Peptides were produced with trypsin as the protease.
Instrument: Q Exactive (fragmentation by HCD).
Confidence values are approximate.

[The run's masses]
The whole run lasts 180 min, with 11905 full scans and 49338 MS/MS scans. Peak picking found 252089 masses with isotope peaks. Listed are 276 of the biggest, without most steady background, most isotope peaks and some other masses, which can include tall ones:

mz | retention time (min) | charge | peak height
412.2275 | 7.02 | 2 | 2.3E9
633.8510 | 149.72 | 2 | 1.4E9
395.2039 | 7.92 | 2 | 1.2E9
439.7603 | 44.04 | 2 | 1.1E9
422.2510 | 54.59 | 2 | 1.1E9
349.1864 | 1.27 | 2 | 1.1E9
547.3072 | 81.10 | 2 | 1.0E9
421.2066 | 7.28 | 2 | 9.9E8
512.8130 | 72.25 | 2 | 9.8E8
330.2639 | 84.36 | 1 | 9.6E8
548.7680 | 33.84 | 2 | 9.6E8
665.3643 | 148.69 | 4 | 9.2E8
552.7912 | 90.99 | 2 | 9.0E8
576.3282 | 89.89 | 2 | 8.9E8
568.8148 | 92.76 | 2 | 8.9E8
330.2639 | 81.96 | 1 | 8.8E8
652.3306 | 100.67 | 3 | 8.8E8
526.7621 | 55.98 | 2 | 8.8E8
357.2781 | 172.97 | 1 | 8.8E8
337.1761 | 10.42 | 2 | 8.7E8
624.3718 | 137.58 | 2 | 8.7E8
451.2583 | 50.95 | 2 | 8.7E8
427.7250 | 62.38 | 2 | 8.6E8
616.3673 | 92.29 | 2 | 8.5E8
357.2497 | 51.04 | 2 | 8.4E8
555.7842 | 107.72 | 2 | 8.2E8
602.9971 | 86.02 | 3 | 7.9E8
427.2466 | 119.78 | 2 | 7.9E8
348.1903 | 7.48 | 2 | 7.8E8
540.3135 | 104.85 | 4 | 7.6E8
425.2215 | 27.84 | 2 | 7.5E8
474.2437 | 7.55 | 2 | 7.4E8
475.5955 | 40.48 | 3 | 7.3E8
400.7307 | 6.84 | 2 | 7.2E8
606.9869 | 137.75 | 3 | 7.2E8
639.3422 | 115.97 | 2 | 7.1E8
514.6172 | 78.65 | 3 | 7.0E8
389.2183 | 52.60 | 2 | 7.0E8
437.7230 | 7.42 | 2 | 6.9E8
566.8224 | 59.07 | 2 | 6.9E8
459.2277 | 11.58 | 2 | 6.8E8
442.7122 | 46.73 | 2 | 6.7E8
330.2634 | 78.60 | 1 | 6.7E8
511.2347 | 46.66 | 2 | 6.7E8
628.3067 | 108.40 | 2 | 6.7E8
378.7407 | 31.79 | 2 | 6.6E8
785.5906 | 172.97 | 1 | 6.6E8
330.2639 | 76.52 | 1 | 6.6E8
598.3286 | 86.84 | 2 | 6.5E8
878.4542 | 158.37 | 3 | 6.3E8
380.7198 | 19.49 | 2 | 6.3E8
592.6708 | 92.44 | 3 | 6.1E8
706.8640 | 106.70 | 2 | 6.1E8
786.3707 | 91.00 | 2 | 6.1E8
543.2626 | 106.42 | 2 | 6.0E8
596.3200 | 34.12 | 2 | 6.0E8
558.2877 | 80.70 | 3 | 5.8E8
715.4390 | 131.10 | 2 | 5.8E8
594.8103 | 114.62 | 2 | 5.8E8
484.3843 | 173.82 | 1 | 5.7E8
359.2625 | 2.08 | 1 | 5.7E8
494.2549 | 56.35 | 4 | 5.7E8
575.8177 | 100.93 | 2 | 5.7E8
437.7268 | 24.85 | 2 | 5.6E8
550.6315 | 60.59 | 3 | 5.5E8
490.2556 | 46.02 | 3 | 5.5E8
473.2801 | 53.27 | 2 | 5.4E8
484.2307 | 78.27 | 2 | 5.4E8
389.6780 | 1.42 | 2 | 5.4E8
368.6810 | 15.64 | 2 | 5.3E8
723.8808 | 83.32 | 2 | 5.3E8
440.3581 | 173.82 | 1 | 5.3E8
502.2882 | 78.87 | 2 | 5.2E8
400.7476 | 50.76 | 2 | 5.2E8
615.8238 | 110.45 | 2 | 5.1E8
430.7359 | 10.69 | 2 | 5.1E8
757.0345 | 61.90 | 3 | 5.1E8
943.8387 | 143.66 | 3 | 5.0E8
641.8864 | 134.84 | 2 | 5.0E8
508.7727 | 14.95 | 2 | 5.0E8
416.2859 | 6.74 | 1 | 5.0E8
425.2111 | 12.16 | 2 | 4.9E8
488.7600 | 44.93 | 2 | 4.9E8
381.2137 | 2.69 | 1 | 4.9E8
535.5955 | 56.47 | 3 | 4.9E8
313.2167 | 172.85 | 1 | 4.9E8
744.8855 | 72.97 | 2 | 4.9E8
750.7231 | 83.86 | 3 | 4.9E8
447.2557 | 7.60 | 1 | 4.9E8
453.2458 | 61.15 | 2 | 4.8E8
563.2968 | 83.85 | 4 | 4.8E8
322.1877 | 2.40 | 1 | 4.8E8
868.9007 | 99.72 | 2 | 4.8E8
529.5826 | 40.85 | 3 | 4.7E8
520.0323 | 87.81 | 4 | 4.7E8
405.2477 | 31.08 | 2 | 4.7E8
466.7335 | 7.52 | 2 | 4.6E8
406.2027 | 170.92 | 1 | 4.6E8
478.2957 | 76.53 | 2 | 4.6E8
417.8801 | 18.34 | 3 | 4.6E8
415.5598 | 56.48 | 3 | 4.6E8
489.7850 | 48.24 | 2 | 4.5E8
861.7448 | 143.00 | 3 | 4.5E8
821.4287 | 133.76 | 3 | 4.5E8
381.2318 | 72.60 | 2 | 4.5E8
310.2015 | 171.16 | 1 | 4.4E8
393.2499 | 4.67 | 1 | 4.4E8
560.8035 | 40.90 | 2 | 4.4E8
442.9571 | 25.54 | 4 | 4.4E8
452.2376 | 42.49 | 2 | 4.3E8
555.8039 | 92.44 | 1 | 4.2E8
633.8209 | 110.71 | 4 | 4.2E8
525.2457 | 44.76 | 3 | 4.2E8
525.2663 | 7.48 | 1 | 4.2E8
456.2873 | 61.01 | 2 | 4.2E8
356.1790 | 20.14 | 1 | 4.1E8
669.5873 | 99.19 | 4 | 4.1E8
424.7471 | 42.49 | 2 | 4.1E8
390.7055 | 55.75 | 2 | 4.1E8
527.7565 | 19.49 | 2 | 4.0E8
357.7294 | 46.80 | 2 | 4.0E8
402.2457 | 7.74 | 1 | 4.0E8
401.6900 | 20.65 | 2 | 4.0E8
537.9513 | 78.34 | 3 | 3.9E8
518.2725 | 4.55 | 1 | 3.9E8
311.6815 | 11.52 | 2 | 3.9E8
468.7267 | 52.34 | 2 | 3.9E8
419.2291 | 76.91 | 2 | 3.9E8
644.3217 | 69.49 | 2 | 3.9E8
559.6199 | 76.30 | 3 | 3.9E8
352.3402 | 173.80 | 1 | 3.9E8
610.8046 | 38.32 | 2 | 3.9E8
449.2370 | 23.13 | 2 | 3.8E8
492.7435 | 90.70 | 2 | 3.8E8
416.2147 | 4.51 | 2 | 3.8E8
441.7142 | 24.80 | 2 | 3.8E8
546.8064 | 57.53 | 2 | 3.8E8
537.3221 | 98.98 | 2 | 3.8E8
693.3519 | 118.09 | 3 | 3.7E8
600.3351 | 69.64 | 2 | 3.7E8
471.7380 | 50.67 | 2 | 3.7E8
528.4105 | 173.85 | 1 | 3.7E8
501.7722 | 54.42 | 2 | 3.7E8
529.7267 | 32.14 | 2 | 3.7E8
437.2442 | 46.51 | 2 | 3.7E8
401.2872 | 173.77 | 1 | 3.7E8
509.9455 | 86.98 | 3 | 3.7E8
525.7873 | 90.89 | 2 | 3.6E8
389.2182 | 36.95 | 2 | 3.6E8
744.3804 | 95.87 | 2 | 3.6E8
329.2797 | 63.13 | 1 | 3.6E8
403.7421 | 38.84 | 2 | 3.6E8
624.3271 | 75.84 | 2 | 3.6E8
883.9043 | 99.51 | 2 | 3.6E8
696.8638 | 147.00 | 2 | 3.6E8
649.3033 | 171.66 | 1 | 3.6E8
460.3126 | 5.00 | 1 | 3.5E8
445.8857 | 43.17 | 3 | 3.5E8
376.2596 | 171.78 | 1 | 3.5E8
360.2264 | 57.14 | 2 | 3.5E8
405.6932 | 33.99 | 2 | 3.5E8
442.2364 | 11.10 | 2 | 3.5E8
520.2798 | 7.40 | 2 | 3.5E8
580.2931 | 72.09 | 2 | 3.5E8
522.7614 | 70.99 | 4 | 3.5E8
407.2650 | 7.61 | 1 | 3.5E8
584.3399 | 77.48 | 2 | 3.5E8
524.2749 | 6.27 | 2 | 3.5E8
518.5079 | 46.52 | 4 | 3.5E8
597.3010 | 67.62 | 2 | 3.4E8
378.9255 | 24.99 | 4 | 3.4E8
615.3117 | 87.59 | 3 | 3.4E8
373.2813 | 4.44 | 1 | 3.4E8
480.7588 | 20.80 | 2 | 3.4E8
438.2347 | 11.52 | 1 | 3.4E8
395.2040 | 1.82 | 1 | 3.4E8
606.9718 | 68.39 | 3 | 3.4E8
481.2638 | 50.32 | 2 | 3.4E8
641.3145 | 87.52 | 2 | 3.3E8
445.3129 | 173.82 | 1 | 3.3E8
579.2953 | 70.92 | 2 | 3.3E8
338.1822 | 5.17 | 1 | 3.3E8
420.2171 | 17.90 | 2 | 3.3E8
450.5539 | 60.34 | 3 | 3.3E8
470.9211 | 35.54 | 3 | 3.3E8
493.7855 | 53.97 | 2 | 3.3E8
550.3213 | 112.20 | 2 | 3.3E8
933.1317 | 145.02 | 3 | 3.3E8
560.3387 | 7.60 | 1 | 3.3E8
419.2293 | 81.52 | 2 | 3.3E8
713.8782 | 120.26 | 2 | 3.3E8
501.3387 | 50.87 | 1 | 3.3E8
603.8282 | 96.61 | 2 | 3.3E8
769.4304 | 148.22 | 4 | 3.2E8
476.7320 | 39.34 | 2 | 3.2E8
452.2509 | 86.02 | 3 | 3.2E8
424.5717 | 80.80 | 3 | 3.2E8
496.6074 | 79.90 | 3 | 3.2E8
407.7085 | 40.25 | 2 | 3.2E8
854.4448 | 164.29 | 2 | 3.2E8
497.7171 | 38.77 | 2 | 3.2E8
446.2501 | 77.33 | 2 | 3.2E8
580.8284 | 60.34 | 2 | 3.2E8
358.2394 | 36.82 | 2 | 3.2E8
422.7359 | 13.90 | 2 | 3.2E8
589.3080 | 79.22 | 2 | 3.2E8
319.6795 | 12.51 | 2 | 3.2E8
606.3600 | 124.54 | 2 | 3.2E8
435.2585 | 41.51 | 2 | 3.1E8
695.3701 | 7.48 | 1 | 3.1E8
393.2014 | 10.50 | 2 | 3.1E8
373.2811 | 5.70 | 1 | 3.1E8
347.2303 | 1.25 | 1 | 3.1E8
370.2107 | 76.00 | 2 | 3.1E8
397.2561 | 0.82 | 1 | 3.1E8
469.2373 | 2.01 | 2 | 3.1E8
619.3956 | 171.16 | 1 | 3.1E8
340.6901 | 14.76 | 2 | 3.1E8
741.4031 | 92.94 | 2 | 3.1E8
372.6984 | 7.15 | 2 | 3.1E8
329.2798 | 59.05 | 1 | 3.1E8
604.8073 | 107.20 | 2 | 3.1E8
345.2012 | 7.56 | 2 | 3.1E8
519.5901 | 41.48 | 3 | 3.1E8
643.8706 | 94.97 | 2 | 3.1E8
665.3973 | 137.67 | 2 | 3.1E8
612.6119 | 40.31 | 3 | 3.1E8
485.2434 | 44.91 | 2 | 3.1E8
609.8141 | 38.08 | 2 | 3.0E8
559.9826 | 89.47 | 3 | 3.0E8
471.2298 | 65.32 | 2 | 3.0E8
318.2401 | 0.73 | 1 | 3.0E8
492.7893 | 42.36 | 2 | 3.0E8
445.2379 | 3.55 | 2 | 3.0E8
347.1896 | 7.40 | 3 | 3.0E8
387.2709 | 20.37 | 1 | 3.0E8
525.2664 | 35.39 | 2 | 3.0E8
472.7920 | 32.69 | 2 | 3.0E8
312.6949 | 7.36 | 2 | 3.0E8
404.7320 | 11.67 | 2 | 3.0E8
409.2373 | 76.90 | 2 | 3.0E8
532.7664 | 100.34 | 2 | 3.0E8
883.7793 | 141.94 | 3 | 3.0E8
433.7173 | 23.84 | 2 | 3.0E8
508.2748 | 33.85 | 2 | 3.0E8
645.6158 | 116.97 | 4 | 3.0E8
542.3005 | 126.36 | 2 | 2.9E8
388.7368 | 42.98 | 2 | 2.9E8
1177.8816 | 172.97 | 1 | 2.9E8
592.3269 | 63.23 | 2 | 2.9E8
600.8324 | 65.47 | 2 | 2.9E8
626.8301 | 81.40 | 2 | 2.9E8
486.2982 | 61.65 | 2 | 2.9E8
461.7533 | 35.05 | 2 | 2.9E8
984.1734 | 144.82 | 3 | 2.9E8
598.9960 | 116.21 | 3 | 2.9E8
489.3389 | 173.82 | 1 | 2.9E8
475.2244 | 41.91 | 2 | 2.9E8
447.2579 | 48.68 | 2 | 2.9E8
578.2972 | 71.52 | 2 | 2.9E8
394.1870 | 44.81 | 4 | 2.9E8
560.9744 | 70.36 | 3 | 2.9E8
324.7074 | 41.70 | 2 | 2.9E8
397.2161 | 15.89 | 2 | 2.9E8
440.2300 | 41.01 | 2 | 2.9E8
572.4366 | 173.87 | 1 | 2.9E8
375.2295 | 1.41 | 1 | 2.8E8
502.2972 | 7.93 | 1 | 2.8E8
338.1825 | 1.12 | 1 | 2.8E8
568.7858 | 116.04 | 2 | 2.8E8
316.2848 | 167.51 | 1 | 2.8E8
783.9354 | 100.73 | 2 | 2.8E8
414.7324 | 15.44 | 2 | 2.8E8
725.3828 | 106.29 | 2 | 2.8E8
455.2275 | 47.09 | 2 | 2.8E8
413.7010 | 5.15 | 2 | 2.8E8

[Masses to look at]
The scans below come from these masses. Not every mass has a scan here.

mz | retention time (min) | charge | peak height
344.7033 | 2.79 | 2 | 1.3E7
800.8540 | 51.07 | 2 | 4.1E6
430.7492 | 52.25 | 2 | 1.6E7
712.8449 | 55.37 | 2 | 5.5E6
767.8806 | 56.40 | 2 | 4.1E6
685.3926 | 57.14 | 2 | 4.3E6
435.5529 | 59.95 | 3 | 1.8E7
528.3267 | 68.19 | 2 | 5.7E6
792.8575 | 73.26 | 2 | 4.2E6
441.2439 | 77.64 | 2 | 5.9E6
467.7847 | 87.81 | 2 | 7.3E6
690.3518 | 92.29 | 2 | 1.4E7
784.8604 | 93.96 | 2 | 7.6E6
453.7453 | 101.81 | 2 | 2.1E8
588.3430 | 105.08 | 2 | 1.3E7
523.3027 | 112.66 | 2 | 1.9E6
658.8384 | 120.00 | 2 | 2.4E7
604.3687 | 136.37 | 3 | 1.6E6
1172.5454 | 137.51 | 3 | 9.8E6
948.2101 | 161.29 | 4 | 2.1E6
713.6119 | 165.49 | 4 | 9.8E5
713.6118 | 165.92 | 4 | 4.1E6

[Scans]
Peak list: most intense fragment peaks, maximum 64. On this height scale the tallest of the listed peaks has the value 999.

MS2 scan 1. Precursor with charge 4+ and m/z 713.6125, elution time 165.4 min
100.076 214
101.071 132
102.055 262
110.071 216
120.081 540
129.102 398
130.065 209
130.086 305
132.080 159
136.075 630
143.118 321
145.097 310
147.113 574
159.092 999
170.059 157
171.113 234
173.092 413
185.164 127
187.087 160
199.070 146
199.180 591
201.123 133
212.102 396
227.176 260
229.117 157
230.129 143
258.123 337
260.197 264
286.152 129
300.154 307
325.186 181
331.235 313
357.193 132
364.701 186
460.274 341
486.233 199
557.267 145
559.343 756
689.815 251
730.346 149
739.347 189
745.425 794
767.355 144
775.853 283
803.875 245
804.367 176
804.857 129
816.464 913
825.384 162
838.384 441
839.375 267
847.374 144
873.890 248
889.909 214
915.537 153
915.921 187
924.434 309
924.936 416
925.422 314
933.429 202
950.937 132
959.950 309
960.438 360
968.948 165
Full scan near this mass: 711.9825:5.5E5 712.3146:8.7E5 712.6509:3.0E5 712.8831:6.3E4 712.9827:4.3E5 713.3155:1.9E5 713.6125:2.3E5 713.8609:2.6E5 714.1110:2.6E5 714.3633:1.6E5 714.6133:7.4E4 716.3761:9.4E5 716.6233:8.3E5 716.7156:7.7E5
Marked peaks:
102.055 imm(E)
110.071 imm(H)
129.102 y1-H2O+
130.086 y1-NH3+
143.118 AV-CO internal
145.097 a2+
147.113 y1+
159.092 imm(W)
171.113 AV internal
173.092 b2+
201.123 TV internal
212.102 PN internal
229.117 VE internal
230.129 AW-CO internal
258.123 AW internal
260.197 y2+
286.152 WV internal
300.154 VEA internal
325.186 PNL internal
331.235 y3+
357.193 VAW internal
364.701 y6-NH3++
460.274 y4+
486.233 AWVE internal
559.343 y5+
745.425 y6+
767.355 b13-NH3++
775.853 b13++
816.464 y7+
825.384 b14++
889.909 b15++
915.537 y8+
924.434 b16-H2O++
924.936 b16-NH3++
933.429 b16++
959.950 b17-H2O++
960.438 b17-NH3++
968.948 b17++
Proposed peptide: ATPNLHTWRPC[+57.0215]DTVESAVAWVEALK 99%

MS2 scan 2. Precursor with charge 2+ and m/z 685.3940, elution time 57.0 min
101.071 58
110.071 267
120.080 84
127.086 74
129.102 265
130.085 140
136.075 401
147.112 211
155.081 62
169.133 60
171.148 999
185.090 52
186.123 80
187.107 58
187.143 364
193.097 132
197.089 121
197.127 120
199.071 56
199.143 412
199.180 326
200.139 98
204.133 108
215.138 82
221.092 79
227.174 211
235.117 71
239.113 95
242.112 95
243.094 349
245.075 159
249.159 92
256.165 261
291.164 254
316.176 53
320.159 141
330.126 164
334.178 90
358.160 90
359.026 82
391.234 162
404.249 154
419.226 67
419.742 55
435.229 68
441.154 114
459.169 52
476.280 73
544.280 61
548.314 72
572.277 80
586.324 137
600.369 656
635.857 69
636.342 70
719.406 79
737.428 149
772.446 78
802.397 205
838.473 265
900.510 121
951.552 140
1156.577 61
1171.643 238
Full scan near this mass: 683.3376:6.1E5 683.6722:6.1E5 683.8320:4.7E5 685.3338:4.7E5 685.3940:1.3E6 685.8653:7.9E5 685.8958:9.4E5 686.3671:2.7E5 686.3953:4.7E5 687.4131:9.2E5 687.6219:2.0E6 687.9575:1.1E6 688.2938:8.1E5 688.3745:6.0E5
Marked peaks:
110.071 imm(H)
129.102 y1-H2O+
130.085 y1-NH3+
136.075 imm(Y)
147.112 y1+
169.133 PV-CO internal
171.148 a2+
186.123 y2-H2O+
187.107 y2-NH3+
187.143 IT-CO internal
193.097 GY-CO internal
197.127 PV internal
199.143 b2+
204.133 y2+
215.138 IT internal
221.092 GY internal
235.117 HP internal
239.113 TH internal
256.165 b3+
291.164 y3+
320.159 VGY internal
391.234 a4+
404.249 y4+
419.226 b4+
419.742 y8++
476.280 y9++
586.324 y11++
600.369 y6+
635.857 y12++
737.428 y7+
838.473 y8+
951.552 y9+
1171.643 y11+
Proposed peptide: VVGYITHPVLSGK 99%

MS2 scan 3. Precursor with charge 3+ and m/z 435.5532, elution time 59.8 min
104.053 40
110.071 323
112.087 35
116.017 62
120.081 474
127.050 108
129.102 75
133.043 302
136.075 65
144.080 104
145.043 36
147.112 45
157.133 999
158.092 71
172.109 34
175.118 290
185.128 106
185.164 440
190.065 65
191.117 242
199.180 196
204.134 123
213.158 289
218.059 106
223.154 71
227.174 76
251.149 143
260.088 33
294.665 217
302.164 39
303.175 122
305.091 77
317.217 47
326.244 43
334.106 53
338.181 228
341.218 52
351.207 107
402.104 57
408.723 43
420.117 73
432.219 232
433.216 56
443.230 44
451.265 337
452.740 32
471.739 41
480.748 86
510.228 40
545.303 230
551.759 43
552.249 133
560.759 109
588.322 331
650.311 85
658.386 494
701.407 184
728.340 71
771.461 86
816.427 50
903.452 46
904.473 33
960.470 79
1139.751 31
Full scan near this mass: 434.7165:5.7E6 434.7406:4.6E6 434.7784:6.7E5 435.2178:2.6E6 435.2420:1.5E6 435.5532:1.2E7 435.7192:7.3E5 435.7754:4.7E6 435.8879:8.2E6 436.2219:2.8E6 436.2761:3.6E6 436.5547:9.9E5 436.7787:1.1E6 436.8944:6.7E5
Marked peaks:
110.071 imm(H)
112.087 imm(R-NH3)
133.043 imm(C(cam))
136.075 imm(Y)
157.133 a2+
158.092 y1-NH3+
175.118 y1+
185.128 b2+
190.065 C[+57.0215]G-CO internal
218.059 C[+57.0215]G internal
223.154 LH-CO internal
251.149 LH internal
260.088 GSD internal
294.665 y4++
305.091 C[+57.0215]GS internal
338.181 y2+
351.207 y5++
408.723 y6++
420.117 C[+57.0215]GSD internal
443.230 y7-H2O++
451.265 y3+
471.739 y8-H2O++
480.748 y8++
551.759 y9-H2O++
552.249 y9-NH3++
560.759 y9++
588.322 y4+
701.407 y5+
816.427 y6+
Proposed peptide: AIC[+57.0215]GSDLHLYR 99%

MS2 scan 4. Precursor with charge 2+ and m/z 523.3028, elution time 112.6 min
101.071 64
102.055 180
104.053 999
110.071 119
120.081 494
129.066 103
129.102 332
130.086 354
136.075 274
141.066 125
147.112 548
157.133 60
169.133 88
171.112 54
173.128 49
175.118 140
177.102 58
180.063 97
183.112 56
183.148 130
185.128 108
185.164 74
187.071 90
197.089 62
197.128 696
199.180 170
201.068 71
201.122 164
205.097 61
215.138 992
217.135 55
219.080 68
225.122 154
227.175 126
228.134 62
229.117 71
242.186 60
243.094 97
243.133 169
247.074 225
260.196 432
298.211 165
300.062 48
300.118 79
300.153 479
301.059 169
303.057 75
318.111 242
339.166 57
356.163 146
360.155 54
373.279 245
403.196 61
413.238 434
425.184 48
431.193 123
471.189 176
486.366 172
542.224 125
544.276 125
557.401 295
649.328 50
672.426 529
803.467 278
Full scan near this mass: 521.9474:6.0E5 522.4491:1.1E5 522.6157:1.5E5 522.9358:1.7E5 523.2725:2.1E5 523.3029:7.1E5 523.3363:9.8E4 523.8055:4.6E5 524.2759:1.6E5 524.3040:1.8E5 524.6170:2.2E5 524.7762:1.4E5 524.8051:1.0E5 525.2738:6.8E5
Marked peaks:
102.055 a1+
104.053 imm(M)
129.102 y1-H2O+
130.086 y1-NH3+
147.112 y1+
157.133 AL-CO internal
185.128 AL internal
187.071 DA internal
199.180 LL-CO internal
215.138 a2+
219.080 MD-CO internal
225.122 b2-H2O+
227.175 LL internal
242.186 y2-H2O+
243.133 b2+
247.074 MD internal
260.196 y2+
298.211 ALL internal
300.153 DAL internal
318.111 MDA internal
356.163 b3-H2O+
360.155 LMD internal
373.279 y3+
413.238 DALL internal
431.193 LMDA internal
471.189 b4-H2O+
486.366 y4+
542.224 b5-H2O+
557.401 y5+
672.426 y6+
803.467 y7+
Proposed peptide: ELMDALLIK 99%

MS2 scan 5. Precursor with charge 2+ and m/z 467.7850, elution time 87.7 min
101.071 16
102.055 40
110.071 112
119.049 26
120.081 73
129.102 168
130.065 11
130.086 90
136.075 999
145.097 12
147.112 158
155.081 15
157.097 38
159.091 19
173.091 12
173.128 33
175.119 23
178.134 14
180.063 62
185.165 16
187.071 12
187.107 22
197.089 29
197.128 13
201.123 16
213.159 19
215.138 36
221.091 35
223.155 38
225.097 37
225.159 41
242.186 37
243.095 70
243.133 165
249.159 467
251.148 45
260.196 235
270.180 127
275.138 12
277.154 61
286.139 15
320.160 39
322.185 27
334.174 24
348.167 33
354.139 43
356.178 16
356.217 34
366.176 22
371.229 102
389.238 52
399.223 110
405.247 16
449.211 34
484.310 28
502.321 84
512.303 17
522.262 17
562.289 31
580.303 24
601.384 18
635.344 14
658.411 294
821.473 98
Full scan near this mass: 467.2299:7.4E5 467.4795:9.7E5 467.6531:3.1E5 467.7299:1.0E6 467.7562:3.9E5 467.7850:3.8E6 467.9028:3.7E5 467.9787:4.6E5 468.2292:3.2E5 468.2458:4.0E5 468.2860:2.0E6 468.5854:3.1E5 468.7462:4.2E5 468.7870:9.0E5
Marked peaks:
102.055 imm(E)
129.102 y1-H2O+
130.086 y1-NH3+
136.075 imm(Y)
147.112 y1+
157.097 GV internal
185.165 VL-CO internal
213.159 VL internal
215.138 LE-CO internal
221.091 YG internal
242.186 y2-H2O+
243.133 LE internal
249.159 a2+
260.196 y2+
270.180 GVL internal
277.154 b2+
320.160 YGV internal
334.174 b3+
356.217 LEL internal
371.229 y3-H2O+
389.238 y3+
399.223 GVLE internal
484.310 y4-H2O+
502.321 y4+
601.384 y5+
658.411 y6+
821.473 y7+
Proposed peptide: LYGVLELK 99%

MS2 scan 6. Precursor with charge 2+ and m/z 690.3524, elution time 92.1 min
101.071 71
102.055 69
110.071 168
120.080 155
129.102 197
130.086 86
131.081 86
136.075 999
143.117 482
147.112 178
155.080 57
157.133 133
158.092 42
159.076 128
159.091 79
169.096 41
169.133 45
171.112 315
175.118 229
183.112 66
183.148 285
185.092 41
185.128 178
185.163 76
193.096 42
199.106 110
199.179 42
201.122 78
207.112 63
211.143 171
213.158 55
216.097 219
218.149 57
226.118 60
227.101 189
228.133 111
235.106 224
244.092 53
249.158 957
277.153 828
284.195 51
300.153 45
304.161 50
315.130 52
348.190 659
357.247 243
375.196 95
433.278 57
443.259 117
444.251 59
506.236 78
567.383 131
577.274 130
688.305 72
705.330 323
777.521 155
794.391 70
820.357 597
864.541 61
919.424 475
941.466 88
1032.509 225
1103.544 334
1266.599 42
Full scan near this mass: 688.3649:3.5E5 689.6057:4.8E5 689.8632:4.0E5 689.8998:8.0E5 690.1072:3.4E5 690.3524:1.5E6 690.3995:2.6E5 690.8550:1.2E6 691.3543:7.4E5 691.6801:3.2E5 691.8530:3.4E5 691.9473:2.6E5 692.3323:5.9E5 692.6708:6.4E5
Marked peaks:
101.071 imm(Q)
102.055 imm(E)
136.075 imm(Y)
157.133 AL-CO internal
158.092 y1-NH3+
175.118 y1+
185.128 AL internal
185.163 LV-CO internal
207.112 YA-CO internal
213.158 LV internal
216.097 DQ-CO internal
235.106 YA internal
244.092 DQ internal
249.158 a2+
277.153 b2+
284.195 ALV internal
304.161 y2+
315.130 DQA internal
348.190 b3+
375.196 y3+
443.259 b4-H2O+
506.236 y4+
577.274 y5+
688.305 y6-NH3+
705.330 y6+
820.357 y7+
919.424 y8+
1032.509 y9+
1103.544 y10+
1266.599 y11+
Proposed peptide: IYALVDQAMAER 99%

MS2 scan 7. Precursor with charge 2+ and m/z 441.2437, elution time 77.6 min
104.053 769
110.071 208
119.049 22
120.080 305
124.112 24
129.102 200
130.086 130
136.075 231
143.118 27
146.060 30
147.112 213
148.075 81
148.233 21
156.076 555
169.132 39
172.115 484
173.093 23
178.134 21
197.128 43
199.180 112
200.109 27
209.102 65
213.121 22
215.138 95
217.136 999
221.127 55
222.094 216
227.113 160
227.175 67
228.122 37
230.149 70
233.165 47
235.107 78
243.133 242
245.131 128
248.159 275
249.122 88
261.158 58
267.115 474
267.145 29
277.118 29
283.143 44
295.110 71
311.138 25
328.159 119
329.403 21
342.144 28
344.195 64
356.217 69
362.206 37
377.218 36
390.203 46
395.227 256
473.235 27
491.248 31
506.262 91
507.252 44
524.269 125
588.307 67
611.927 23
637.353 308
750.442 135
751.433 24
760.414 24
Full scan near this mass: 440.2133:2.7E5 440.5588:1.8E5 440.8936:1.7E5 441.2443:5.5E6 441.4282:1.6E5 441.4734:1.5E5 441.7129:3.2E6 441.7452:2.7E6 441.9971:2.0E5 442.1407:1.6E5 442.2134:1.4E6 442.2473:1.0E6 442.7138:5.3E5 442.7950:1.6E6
Marked peaks:
104.053 imm(M)
120.080 imm(F)
129.102 y1-H2O+
130.086 y1-NH3+
147.112 y1+
199.180 LI-CO internal
215.138 IE-CO internal
217.136 a2+
221.127 FT-CO internal
227.175 LI internal
230.149 y2-H2O+
243.133 IE internal
245.131 b2+
248.159 y2+
249.122 FT internal
277.118 EF internal
356.217 LIE internal
377.218 y3-H2O+
390.203 IEF internal
395.227 y3+
491.248 IEFT internal
506.262 y4-H2O+
524.269 y4+
637.353 y5+
750.442 y6+
Proposed peptide: MLIEFTK 85%; alternatively MLLEFTK 10%

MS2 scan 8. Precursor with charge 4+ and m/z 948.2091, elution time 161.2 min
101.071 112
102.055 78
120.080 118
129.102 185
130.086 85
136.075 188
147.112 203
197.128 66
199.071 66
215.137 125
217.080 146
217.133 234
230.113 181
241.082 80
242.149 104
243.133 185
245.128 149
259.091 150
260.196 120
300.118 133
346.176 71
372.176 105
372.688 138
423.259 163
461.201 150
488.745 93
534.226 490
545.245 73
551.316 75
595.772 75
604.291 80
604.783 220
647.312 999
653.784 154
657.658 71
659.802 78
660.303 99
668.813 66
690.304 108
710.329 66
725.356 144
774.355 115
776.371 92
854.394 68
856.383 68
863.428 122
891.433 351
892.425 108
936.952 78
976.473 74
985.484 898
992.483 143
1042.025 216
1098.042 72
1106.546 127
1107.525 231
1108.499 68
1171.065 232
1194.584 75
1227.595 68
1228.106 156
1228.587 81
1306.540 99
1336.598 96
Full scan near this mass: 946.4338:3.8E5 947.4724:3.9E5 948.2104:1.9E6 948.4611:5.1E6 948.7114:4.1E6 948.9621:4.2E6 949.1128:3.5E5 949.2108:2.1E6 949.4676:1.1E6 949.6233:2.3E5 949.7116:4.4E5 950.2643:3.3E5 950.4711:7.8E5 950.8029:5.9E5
Marked peaks:
101.071 imm(Q)
102.055 imm(E)
120.080 imm(F)
129.102 y1-H2O+
130.086 y1-NH3+
136.075 imm(Y)
147.112 y1+
199.071 TD-H2O internal
215.137 LE-CO internal
217.080 TD internal
217.133 PF-CO internal
230.113 TQ internal
241.082 EE-H2O internal
242.149 QL internal
243.133 LE internal
245.128 PF internal
259.091 EE internal
260.196 y2+
346.176 PFT internal
372.176 LEE internal
372.688 b6++
423.259 y3+
461.201 PFTD internal
534.226 b4+
545.245 b9-H2O++
551.316 y4+
595.772 b10-H2O++
604.783 b10++
647.312 b5+
659.802 b11-H2O++
660.303 b11-NH3++
668.813 b11++
690.304 PFTDTQ internal
725.356 b12++
776.371 PFYRPD internal
854.394 b14++
863.428 y14++
891.433 b7+
936.952 y15++
976.473 y16-H2O++
985.484 y16++
992.483 b8+
1042.025 y17++
1098.042 y18-NH3++
1106.546 y18++
1107.525 b9+
1171.065 y19++
1194.584 y10+
1227.595 y20++
1228.106 y20++ M+1
1336.598 b11+
Proposed peptide: DRFDLPFTDTQLEELPFYRPDENSAEIQYLK 99%

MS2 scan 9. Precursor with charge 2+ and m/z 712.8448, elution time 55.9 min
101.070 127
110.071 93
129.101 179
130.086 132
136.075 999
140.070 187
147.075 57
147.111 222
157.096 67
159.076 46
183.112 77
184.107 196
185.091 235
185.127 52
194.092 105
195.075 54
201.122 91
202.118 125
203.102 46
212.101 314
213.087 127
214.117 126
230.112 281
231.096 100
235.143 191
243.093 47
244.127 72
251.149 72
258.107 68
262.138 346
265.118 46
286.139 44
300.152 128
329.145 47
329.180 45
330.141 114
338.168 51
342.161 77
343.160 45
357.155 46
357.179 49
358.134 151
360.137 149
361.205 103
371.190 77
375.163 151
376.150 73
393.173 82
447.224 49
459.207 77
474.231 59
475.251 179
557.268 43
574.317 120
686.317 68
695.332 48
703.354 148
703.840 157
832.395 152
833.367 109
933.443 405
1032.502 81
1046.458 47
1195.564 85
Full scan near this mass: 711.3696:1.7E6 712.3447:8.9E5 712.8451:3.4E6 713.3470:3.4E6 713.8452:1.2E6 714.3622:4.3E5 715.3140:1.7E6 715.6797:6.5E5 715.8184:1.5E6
Marked peaks:
101.070 a1+
129.101 y1-H2O+
130.086 y1-NH3+
136.075 imm(Y)
147.111 y1+
183.112 VT-H2O internal
201.122 VT internal
202.118 a2+
203.102 TE-CO internal
212.101 b2-H2O+
213.087 b2-NH3+
214.117 VN internal
230.112 b2+
231.096 TE internal
244.127 y2-H2O+
262.138 y2+
265.118 TY internal
329.145 NVD internal
343.160 EVN internal
360.137 TEE internal
361.205 y3+
375.163 b3-H2O+
376.150 b3-NH3+
393.173 b3+
459.207 VTEE internal
474.231 b4-H2O+
475.251 y4+
574.317 y5+
686.317 y6-NH3+
703.354 y6+
703.840 precursor-H2O++
832.395 y7+
833.367 b7-H2O+
933.443 y8+
1032.502 y9+
1046.458 b9-H2O+
1195.564 y10+
Proposed peptide: QTYVTEEVNVDK 99%

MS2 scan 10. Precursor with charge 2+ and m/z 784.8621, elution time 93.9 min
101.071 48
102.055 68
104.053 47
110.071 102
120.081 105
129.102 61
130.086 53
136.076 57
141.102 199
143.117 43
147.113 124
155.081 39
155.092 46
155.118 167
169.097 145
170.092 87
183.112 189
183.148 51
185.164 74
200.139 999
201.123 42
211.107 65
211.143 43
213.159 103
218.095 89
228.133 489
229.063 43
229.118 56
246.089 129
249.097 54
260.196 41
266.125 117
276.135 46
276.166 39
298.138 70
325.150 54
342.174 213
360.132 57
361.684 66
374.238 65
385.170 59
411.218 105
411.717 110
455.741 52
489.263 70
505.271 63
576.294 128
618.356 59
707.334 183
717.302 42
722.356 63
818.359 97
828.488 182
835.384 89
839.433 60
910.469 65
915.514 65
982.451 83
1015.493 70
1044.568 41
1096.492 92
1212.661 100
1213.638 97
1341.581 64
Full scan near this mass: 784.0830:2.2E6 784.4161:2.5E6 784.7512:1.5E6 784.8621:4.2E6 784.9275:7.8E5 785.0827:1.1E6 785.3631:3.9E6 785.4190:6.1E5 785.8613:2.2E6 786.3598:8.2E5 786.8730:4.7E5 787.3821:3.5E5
Marked peaks:
101.071 imm(Q)
104.053 imm(M)
120.081 imm(F)
129.102 y1-H2O+
130.086 y1-NH3+
147.113 y1+
200.139 a2+
211.107 b2-NH3+
218.095 NM-CO internal
228.133 b2+
246.089 NM internal
260.196 y2+
325.150 b3-NH3+
342.174 b3+
360.132 NMN internal
374.238 y3+
489.263 y4+
576.294 y5+
707.334 y6+
717.302 b6-NH3+
818.359 y7-NH3+
835.384 y7+
982.451 y8+
1096.492 y9+
1341.581 y11+
Proposed peptide: NINMNFQMSDNLK 99%

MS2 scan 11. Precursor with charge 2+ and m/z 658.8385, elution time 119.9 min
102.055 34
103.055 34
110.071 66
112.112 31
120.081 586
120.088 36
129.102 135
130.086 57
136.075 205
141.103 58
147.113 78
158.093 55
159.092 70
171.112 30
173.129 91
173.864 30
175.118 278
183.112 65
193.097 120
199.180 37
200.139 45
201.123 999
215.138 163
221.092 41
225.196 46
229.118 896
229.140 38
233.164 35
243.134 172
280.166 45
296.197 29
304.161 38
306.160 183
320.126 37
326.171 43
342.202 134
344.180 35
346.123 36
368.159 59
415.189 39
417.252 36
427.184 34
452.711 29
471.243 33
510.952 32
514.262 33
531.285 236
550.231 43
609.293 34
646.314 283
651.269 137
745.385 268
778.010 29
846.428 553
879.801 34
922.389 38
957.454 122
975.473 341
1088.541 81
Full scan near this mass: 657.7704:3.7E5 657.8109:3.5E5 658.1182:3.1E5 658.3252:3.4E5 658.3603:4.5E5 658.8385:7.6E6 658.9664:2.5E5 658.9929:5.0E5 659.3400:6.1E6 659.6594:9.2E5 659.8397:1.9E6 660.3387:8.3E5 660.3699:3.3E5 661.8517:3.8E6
Marked peaks:
102.055 imm(E)
158.093 y1-NH3+
175.118 y1+
201.123 a2+
215.138 LE-CO internal
229.118 b2+
243.134 LE internal
304.161 y2+
326.171 LET-H2O internal
342.202 b3+
344.180 LET internal
471.243 b4+
514.262 y4-NH3+
531.285 y4+
646.314 y5+
745.385 y6+
846.428 y7+
957.454 y8-H2O+
975.473 y8+
Proposed peptide: DLLETVDNLER 99%

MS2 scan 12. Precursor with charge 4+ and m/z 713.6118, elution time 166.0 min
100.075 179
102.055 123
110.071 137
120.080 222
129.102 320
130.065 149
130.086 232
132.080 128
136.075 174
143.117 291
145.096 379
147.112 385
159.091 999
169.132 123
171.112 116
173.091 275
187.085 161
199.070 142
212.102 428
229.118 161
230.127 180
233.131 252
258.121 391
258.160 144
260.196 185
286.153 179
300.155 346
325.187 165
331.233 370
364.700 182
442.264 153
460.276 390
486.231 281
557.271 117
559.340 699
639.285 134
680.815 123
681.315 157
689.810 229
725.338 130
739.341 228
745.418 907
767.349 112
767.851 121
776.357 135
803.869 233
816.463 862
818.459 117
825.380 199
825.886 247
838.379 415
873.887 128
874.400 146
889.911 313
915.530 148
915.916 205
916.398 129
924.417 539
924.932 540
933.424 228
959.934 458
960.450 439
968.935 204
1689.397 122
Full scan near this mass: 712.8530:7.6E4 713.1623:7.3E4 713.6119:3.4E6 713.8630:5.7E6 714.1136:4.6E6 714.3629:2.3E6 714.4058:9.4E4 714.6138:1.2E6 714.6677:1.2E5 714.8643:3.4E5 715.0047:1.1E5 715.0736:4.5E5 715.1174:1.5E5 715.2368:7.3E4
Same precursor as scan 1. Recurring here: that scan's y1+, y2+, y3+, y4+, y5+, y6+, y7+ and y8+.
Marked peaks:
102.055 imm(E)
110.071 imm(H)
129.102 y1-H2O+
130.086 y1-NH3+
143.117 AV-CO internal
145.096 a2+
147.112 y1+
159.091 imm(W)
171.112 AV internal
173.091 b2+
212.102 PN internal
229.118 VE internal
230.127 AW-CO internal
258.121 AW internal
258.160 WV-CO internal
260.196 y2+
286.153 WV internal
300.155 VEA internal
325.187 PNL internal
331.233 y3+
364.700 y6-NH3++
442.264 y4-H2O+
460.276 y4+
486.231 AWVE internal
559.340 y5+
725.338 b12++
745.418 y6+
767.349 b13-NH3++
767.851 b13-NH3++ M+1
816.463 y7+
825.380 b14++
825.886 b14++ M+1
889.911 b15++
915.530 y8+
924.417 b16-H2O++
924.932 b16-NH3++
933.424 b16++
959.934 b17-H2O++
960.450 b17-NH3++
968.935 b17++
Proposed peptide: ATPNLHTWRPC[+57.0215]DTVESAVAWVEALK 99%

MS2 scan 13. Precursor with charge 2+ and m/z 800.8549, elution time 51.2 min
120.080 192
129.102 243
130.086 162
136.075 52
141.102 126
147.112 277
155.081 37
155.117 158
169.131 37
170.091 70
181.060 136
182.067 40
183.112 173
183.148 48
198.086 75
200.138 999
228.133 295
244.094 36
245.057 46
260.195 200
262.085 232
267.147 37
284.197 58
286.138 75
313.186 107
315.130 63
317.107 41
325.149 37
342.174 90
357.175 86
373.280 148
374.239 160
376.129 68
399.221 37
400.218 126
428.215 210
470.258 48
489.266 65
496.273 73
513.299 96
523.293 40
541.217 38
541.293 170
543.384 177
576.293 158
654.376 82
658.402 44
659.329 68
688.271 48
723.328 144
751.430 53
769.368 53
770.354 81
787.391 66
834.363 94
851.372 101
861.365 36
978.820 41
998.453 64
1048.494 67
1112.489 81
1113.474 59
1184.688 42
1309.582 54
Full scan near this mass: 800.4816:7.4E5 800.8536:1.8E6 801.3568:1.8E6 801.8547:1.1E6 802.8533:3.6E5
Against scan 10, the neutral mass is about 31.99 Da heavier. Shared peaks include that scan's b2+, b3+, y1+, y2+, y3+, y4+ and y5+.
Marked peaks:
120.080 imm(F)
129.102 y1-H2O+
130.086 y1-NH3+
147.112 y1+
200.138 a2+
228.133 b2+
260.195 y2+
262.085 NM[+15.9949] internal
317.107 SDN internal
325.149 b3-NH3+
342.174 b3+
374.239 y3+
489.266 y4+
576.293 y5+
659.329 y6-CH4SO+
723.328 y6+
787.391 y7-CH4SO+
834.363 y7-NH3+
998.453 y8+
1048.494 y9-CH4SO+
1112.489 y9+
1309.582 y11-CH4SO+
Proposed peptide: NINM[+15.9949]NFQM[+15.9949]SDNLK 99%

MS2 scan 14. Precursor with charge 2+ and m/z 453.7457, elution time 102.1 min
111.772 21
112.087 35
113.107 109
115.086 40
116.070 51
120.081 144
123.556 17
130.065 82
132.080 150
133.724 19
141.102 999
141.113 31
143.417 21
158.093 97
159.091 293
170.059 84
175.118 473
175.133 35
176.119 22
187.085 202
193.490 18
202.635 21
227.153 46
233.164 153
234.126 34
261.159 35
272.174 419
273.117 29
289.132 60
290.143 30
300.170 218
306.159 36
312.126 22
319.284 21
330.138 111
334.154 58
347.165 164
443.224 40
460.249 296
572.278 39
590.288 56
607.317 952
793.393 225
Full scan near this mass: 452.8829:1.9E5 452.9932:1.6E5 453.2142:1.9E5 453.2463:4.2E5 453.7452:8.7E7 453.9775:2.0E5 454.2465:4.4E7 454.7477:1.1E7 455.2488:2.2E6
Marked peaks:
112.087 imm(R-NH3)
120.081 imm(F)
158.093 y1-NH3+
159.091 imm(W)
175.118 y1+
233.164 FI-CO internal
261.159 FI internal
272.174 a2+
273.117 y2-NH3+
290.143 y2+
300.170 b2+
306.159 WF-CO internal
330.138 y3-NH3+
334.154 WF internal
347.165 y3+
443.224 y4-NH3+
460.249 y4+
590.288 y5-NH3+
607.317 y5+
793.393 y6+
Proposed peptide: IWFIGDR 99%

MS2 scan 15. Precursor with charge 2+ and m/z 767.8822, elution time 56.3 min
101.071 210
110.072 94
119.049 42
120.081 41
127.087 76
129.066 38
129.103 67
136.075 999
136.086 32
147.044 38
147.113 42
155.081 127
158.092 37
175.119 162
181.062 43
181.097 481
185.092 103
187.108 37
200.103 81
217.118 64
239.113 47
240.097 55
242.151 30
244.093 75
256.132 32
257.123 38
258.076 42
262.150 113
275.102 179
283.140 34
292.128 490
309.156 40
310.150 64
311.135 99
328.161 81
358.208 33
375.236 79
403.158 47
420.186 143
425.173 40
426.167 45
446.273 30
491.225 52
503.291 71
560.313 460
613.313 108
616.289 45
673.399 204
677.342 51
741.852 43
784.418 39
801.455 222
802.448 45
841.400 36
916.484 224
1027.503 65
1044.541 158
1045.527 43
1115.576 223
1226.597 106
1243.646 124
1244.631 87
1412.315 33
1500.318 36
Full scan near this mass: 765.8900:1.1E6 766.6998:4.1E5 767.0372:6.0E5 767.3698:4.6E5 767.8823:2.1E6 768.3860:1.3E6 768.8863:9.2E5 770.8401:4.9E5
Marked peaks:
101.071 imm(Q)
129.066 GA internal
136.075 imm(Y)
158.092 y1-NH3+
175.119 y1+
200.103 QA internal
242.151 QL internal
244.093 QD internal
257.123 QQ internal
262.150 y2+
275.102 b2-NH3+
292.128 b2+
328.161 QQA internal
358.208 y3-NH3+
375.236 y3+
403.158 b3-NH3+
420.186 b3+
446.273 y4+
491.225 b4+
503.291 y5+
560.313 y6+
613.313 y12-H2O++
673.399 y7+
677.342 y13-H2O++
801.455 y8+
916.484 y9+
1027.503 y10-NH3+
1044.541 y10+
1115.576 y11+
1226.597 y12-NH3+
1243.646 y12+
Proposed peptide: YQQAQDQLGGALSR 99%

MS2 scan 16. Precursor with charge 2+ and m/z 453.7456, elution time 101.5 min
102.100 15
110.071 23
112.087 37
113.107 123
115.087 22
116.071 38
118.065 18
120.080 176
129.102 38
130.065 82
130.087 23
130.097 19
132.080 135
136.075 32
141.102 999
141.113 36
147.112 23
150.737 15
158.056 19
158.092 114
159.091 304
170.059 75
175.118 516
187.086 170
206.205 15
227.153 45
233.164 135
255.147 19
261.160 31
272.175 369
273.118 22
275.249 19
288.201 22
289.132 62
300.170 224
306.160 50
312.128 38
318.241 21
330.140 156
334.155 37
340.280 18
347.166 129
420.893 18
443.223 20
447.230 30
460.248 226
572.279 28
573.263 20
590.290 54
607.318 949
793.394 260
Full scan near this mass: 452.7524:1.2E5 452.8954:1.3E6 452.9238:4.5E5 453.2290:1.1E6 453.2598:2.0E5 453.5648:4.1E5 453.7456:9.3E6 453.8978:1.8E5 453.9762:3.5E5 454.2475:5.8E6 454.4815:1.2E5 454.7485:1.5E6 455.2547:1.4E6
Same precursor as scan 14. The peaks in common include scan 14's b2+, y1+, y3+, y4+, y5+ and y6+.
Marked peaks:
112.087 imm(R-NH3)
120.080 imm(F)
158.092 y1-NH3+
159.091 imm(W)
175.118 y1+
233.164 FI-CO internal
261.160 FI internal
272.175 a2+
273.118 y2-NH3+
300.170 b2+
306.160 WF-CO internal
330.140 y3-NH3+
334.155 WF internal
347.166 y3+
443.223 y4-NH3+
460.248 y4+
590.290 y5-NH3+
607.318 y5+
793.394 y6+
Proposed peptide: IWFIGDR 98%

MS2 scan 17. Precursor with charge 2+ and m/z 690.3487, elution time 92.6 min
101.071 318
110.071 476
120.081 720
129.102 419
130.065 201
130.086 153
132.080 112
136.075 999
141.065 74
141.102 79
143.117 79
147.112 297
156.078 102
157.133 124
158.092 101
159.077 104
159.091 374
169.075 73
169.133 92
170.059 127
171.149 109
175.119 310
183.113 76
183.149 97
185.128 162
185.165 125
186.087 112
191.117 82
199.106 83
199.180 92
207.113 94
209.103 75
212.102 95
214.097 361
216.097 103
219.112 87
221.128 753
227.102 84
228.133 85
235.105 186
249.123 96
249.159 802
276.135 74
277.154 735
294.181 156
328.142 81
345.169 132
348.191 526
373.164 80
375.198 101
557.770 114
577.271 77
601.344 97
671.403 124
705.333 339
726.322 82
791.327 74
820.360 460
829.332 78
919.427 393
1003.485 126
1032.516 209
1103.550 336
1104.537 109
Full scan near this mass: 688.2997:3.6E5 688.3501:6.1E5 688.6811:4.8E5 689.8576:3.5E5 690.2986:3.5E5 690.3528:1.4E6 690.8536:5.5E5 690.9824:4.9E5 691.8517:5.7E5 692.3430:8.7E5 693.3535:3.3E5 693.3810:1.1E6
The same precursor as scan 6. Recurring here: that scan's y1+, y3+, y5+, y6+, y7+, y8+, y9+ and y10+.
Marked peaks:
101.071 imm(Q)
136.075 imm(Y)
158.092 y1-NH3+
175.119 y1+
249.159 a2+
277.154 b2+
348.191 b3+
375.198 y3+
577.271 y5+
705.333 y6+
820.360 y7+
919.427 y8+
1032.516 y9+
1103.550 y10+
Proposed peptide: IYALVDQAMAER 99%

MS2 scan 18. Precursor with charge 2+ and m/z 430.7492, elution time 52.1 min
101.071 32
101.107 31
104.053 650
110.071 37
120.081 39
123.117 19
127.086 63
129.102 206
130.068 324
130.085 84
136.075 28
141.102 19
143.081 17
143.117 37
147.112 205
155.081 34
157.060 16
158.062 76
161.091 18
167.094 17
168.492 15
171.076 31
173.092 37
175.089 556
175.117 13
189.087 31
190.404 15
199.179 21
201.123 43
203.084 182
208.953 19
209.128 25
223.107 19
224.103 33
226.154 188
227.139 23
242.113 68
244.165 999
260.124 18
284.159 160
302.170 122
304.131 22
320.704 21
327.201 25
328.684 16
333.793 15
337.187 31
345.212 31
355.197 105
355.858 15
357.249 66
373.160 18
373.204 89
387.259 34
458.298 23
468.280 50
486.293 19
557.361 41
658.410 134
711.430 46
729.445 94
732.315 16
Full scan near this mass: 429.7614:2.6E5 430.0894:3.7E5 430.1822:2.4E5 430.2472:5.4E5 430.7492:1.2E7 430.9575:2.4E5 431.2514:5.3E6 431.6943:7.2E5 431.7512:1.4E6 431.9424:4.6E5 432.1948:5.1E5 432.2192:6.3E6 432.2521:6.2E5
Marked peaks:
101.107 imm(K)
104.053 imm(M)
129.102 y1-H2O+
130.085 y1-NH3+
147.112 y1+
155.081 AT-H2O internal
161.091 TS-CO internal
171.076 TS-H2O internal
173.092 AT internal
175.089 a2+
189.087 TS internal
201.123 SL internal
203.084 b2+
226.154 y2-H2O+
227.139 y2-NH3+
242.113 ATS-H2O internal
244.165 y2+
260.124 ATS internal
284.159 TSL-H2O internal
302.170 TSL internal
304.131 b3+
320.704 y6-H2O++
357.249 y3+
373.204 ATSL internal
557.361 y5+
658.410 y6+
729.445 y7+
Proposed peptide: MATSLIPK 50%; alternatively MATSIIPK 50%

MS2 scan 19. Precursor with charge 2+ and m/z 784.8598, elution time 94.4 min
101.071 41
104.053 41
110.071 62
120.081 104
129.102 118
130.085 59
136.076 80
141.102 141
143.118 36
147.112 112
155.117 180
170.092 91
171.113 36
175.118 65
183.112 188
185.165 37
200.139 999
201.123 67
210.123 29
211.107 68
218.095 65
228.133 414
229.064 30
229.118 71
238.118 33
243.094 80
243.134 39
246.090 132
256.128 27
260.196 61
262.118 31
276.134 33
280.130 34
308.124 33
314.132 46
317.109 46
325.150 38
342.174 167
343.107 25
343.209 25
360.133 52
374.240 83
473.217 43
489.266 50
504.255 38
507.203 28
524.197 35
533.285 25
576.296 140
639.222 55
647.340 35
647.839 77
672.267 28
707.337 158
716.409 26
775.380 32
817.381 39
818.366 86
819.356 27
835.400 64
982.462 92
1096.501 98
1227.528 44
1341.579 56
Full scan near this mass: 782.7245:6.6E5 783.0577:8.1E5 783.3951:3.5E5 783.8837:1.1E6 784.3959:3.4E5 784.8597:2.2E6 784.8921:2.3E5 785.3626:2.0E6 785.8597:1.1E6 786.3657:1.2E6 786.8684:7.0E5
Same precursor as scan 10. Recurring here: that scan's y3+, y4+, y5+, y6+, y7+, y8+, y9+ and y11+.
Marked peaks:
101.071 imm(Q)
104.053 imm(M)
120.081 imm(F)
129.102 y1-H2O+
130.085 y1-NH3+
147.112 y1+
200.139 a2+
210.123 b2-H2O+
211.107 b2-NH3+
218.095 NM-CO internal
228.133 b2+
246.090 NM internal
260.196 y2+
262.118 NF internal
276.134 FQ internal
317.109 SDN internal
325.150 b3-NH3+
342.174 b3+
360.133 NMN internal
374.240 y3+
473.217 b4+
489.266 y4+
507.203 NMNF internal
576.296 y5+
707.337 y6+
817.381 y7-H2O+
818.366 y7-NH3+
835.400 y7+
982.462 y8+
1096.501 y9+
1227.528 y10+
1341.579 y11+
Proposed peptide: NINMNFQMSDNLK 99%

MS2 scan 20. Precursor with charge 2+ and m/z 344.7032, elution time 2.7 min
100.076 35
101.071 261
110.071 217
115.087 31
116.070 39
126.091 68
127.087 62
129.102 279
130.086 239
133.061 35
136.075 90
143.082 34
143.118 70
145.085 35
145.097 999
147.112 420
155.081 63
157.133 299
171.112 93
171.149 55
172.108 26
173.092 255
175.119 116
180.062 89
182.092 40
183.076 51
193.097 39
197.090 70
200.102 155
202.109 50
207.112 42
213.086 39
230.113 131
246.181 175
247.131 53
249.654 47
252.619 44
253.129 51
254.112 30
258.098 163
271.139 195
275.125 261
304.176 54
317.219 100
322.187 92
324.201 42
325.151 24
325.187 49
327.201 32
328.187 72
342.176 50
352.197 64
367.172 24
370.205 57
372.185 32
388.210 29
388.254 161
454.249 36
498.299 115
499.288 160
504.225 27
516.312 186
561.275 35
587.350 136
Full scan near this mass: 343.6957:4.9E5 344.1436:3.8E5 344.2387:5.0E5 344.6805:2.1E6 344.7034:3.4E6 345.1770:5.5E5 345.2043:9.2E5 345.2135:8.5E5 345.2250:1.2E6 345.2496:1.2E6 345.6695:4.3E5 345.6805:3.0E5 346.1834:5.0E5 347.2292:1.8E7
Marked peaks:
101.071 imm(Q)
115.087 AA-CO internal
129.102 y1-H2O+
130.086 y1-NH3+
143.082 AA internal
143.118 AV-CO internal
145.097 a2+
147.112 y1+
155.081 b2-H2O+
171.112 AV internal
172.108 AQ-CO internal
173.092 b2+
200.102 AQ internal
246.181 y2+
271.139 AQA internal
317.219 y3+
342.176 AQAA internal
370.205 QAAV internal
372.185 b4+
388.254 y4+
499.288 y5-NH3+
516.312 y5+
587.350 y6+
Proposed peptide: TAQAAVK 99%

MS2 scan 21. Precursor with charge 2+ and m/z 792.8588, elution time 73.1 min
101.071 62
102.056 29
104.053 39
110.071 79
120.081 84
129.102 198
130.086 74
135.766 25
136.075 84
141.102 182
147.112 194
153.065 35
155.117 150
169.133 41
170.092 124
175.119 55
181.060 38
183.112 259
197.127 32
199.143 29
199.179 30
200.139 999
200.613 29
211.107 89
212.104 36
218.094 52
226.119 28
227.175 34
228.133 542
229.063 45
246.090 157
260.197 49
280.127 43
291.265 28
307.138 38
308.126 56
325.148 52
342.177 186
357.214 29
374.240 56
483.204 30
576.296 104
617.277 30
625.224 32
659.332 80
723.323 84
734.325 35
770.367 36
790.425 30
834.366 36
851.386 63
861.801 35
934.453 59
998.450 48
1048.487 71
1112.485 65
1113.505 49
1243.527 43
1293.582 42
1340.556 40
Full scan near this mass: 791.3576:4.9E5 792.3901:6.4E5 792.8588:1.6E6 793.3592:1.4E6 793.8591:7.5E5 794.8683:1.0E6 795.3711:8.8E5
Relative to scan 13, this peptide measures about 15.99 Da lighter. Shared peaks include scan 13's b3+, y1+, y2+, y3+, y5+, y6+, y8+ and y9+.
Marked peaks:
101.071 imm(Q)
104.053 imm(M)
120.081 imm(F)
129.102 y1-H2O+
130.086 y1-NH3+
147.112 y1+
200.139 a2+
211.107 b2-NH3+
218.094 NM-CO internal
228.133 b2+
246.090 NM internal
260.197 y2+
325.148 b3-NH3+
342.177 b3+
357.214 y3-NH3+
374.240 y3+
576.296 y5+
659.332 y6-CH4SO+
723.323 y6+
734.325 b6+
834.366 y7-NH3+
851.386 y7+
934.453 y8-CH4SO+
998.450 y8+
1112.485 y9+
1243.527 y10+
1293.582 y11-CH4SO+
1340.556 y11-NH3+
Proposed peptide: NINMNFQM[+15.9949]SDNLK 99%

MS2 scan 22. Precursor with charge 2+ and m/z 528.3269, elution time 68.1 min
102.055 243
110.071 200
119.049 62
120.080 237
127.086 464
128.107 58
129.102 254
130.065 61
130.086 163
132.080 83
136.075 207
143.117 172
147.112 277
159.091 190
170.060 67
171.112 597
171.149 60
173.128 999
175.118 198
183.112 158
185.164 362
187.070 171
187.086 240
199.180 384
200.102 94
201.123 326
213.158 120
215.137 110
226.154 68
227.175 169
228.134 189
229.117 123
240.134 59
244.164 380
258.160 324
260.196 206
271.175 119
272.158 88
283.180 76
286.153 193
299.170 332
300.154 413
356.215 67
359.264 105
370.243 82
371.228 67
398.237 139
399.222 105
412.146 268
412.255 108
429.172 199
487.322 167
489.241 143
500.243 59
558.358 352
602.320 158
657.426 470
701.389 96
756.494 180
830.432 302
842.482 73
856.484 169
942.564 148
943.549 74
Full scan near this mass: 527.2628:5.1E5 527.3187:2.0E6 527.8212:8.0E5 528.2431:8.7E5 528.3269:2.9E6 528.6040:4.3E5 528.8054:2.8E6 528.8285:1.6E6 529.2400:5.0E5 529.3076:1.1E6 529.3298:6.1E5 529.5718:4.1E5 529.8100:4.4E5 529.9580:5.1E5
Marked peaks:
102.055 imm(E)
129.102 y1-H2O+
130.086 y1-NH3+
143.117 a2+
147.112 y1+
171.112 b2+
200.102 AGA internal
228.134 VAG internal
244.164 y5++
260.196 y2+
272.158 a3+
299.170 VAGA internal
300.154 b3+
359.264 y3+
371.228 a4+
399.222 b4+
487.322 y5+
558.358 y6+
657.426 y7+
756.494 y8+
942.564 y10+
Proposed peptide: LGEVVAGAVIK 65%; alternatively LGEVVAGAVLK 35%

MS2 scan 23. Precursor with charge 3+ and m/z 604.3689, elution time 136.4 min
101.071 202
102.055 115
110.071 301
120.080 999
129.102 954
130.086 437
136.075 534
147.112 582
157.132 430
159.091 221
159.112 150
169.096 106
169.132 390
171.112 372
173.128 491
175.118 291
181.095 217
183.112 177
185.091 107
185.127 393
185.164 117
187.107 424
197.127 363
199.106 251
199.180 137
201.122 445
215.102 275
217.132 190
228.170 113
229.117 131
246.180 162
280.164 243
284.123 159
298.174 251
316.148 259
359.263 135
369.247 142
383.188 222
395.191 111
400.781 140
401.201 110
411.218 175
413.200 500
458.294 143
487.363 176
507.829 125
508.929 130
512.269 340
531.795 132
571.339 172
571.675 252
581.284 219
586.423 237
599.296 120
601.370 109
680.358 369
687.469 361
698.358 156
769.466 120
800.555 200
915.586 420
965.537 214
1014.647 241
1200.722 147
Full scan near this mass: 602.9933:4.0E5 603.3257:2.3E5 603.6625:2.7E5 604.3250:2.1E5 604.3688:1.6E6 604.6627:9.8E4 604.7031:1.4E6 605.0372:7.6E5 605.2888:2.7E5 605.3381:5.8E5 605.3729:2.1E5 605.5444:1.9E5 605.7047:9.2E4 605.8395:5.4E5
Marked peaks:
129.102 y1-H2O+
130.086 y1-NH3+
147.112 y1+
169.132 a2+
197.127 b2+
228.170 y2-H2O+
246.180 y2+
280.164 b3-H2O+
298.174 b3+
316.148 TVD internal
359.263 y3+
400.781 y7++
401.201 VDVS internal
413.200 PTVD internal
458.294 y8++
507.829 y9++
512.269 b5+
571.339 y16+++
571.675 y16+++ M+1
586.423 y5+
599.296 PTVDVS internal
680.358 b7-H2O+
687.469 y6+
800.555 y7+
915.586 y8+
1014.647 y9+
Proposed peptide: VPTVDVSVVDLTVKLVK 98%

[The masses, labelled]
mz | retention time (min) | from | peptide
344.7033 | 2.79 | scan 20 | TAQAAVK
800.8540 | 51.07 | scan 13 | NINM[+15.9949]NFQM[+15.9949]SDNLK
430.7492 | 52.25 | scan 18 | MATSLIPK (I or L uncertain)
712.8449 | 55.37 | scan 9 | QTYVTEEVNVDK
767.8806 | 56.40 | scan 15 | YQQAQDQLGGALSR
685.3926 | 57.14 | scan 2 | VVGYITHPVLSGK
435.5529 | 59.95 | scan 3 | AIC[+57.0215]GSDLHLYR
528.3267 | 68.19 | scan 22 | LGEVVAGAVIK (I or L uncertain)
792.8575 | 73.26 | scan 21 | NINMNFQM[+15.9949]SDNLK
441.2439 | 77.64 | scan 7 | MLIEFTK
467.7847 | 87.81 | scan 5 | LYGVLELK
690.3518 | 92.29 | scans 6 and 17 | IYALVDQAMAER
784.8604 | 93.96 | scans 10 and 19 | NINMNFQMSDNLK
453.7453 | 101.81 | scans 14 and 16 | IWFIGDR
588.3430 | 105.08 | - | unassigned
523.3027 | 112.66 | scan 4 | ELMDALLIK
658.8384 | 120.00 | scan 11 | DLLETVDNLER
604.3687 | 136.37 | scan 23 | VPTVDVSVVDLTVKLVK
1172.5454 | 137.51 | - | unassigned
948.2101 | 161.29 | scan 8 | DRFDLPFTDTQLEELPFYRPDENSAEIQYLK
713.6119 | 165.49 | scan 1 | ATPNLHTWRPC[+57.0215]DTVESAVAWVEALK
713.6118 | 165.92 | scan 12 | ATPNLHTWRPC[+57.0215]DTVESAVAWVEALK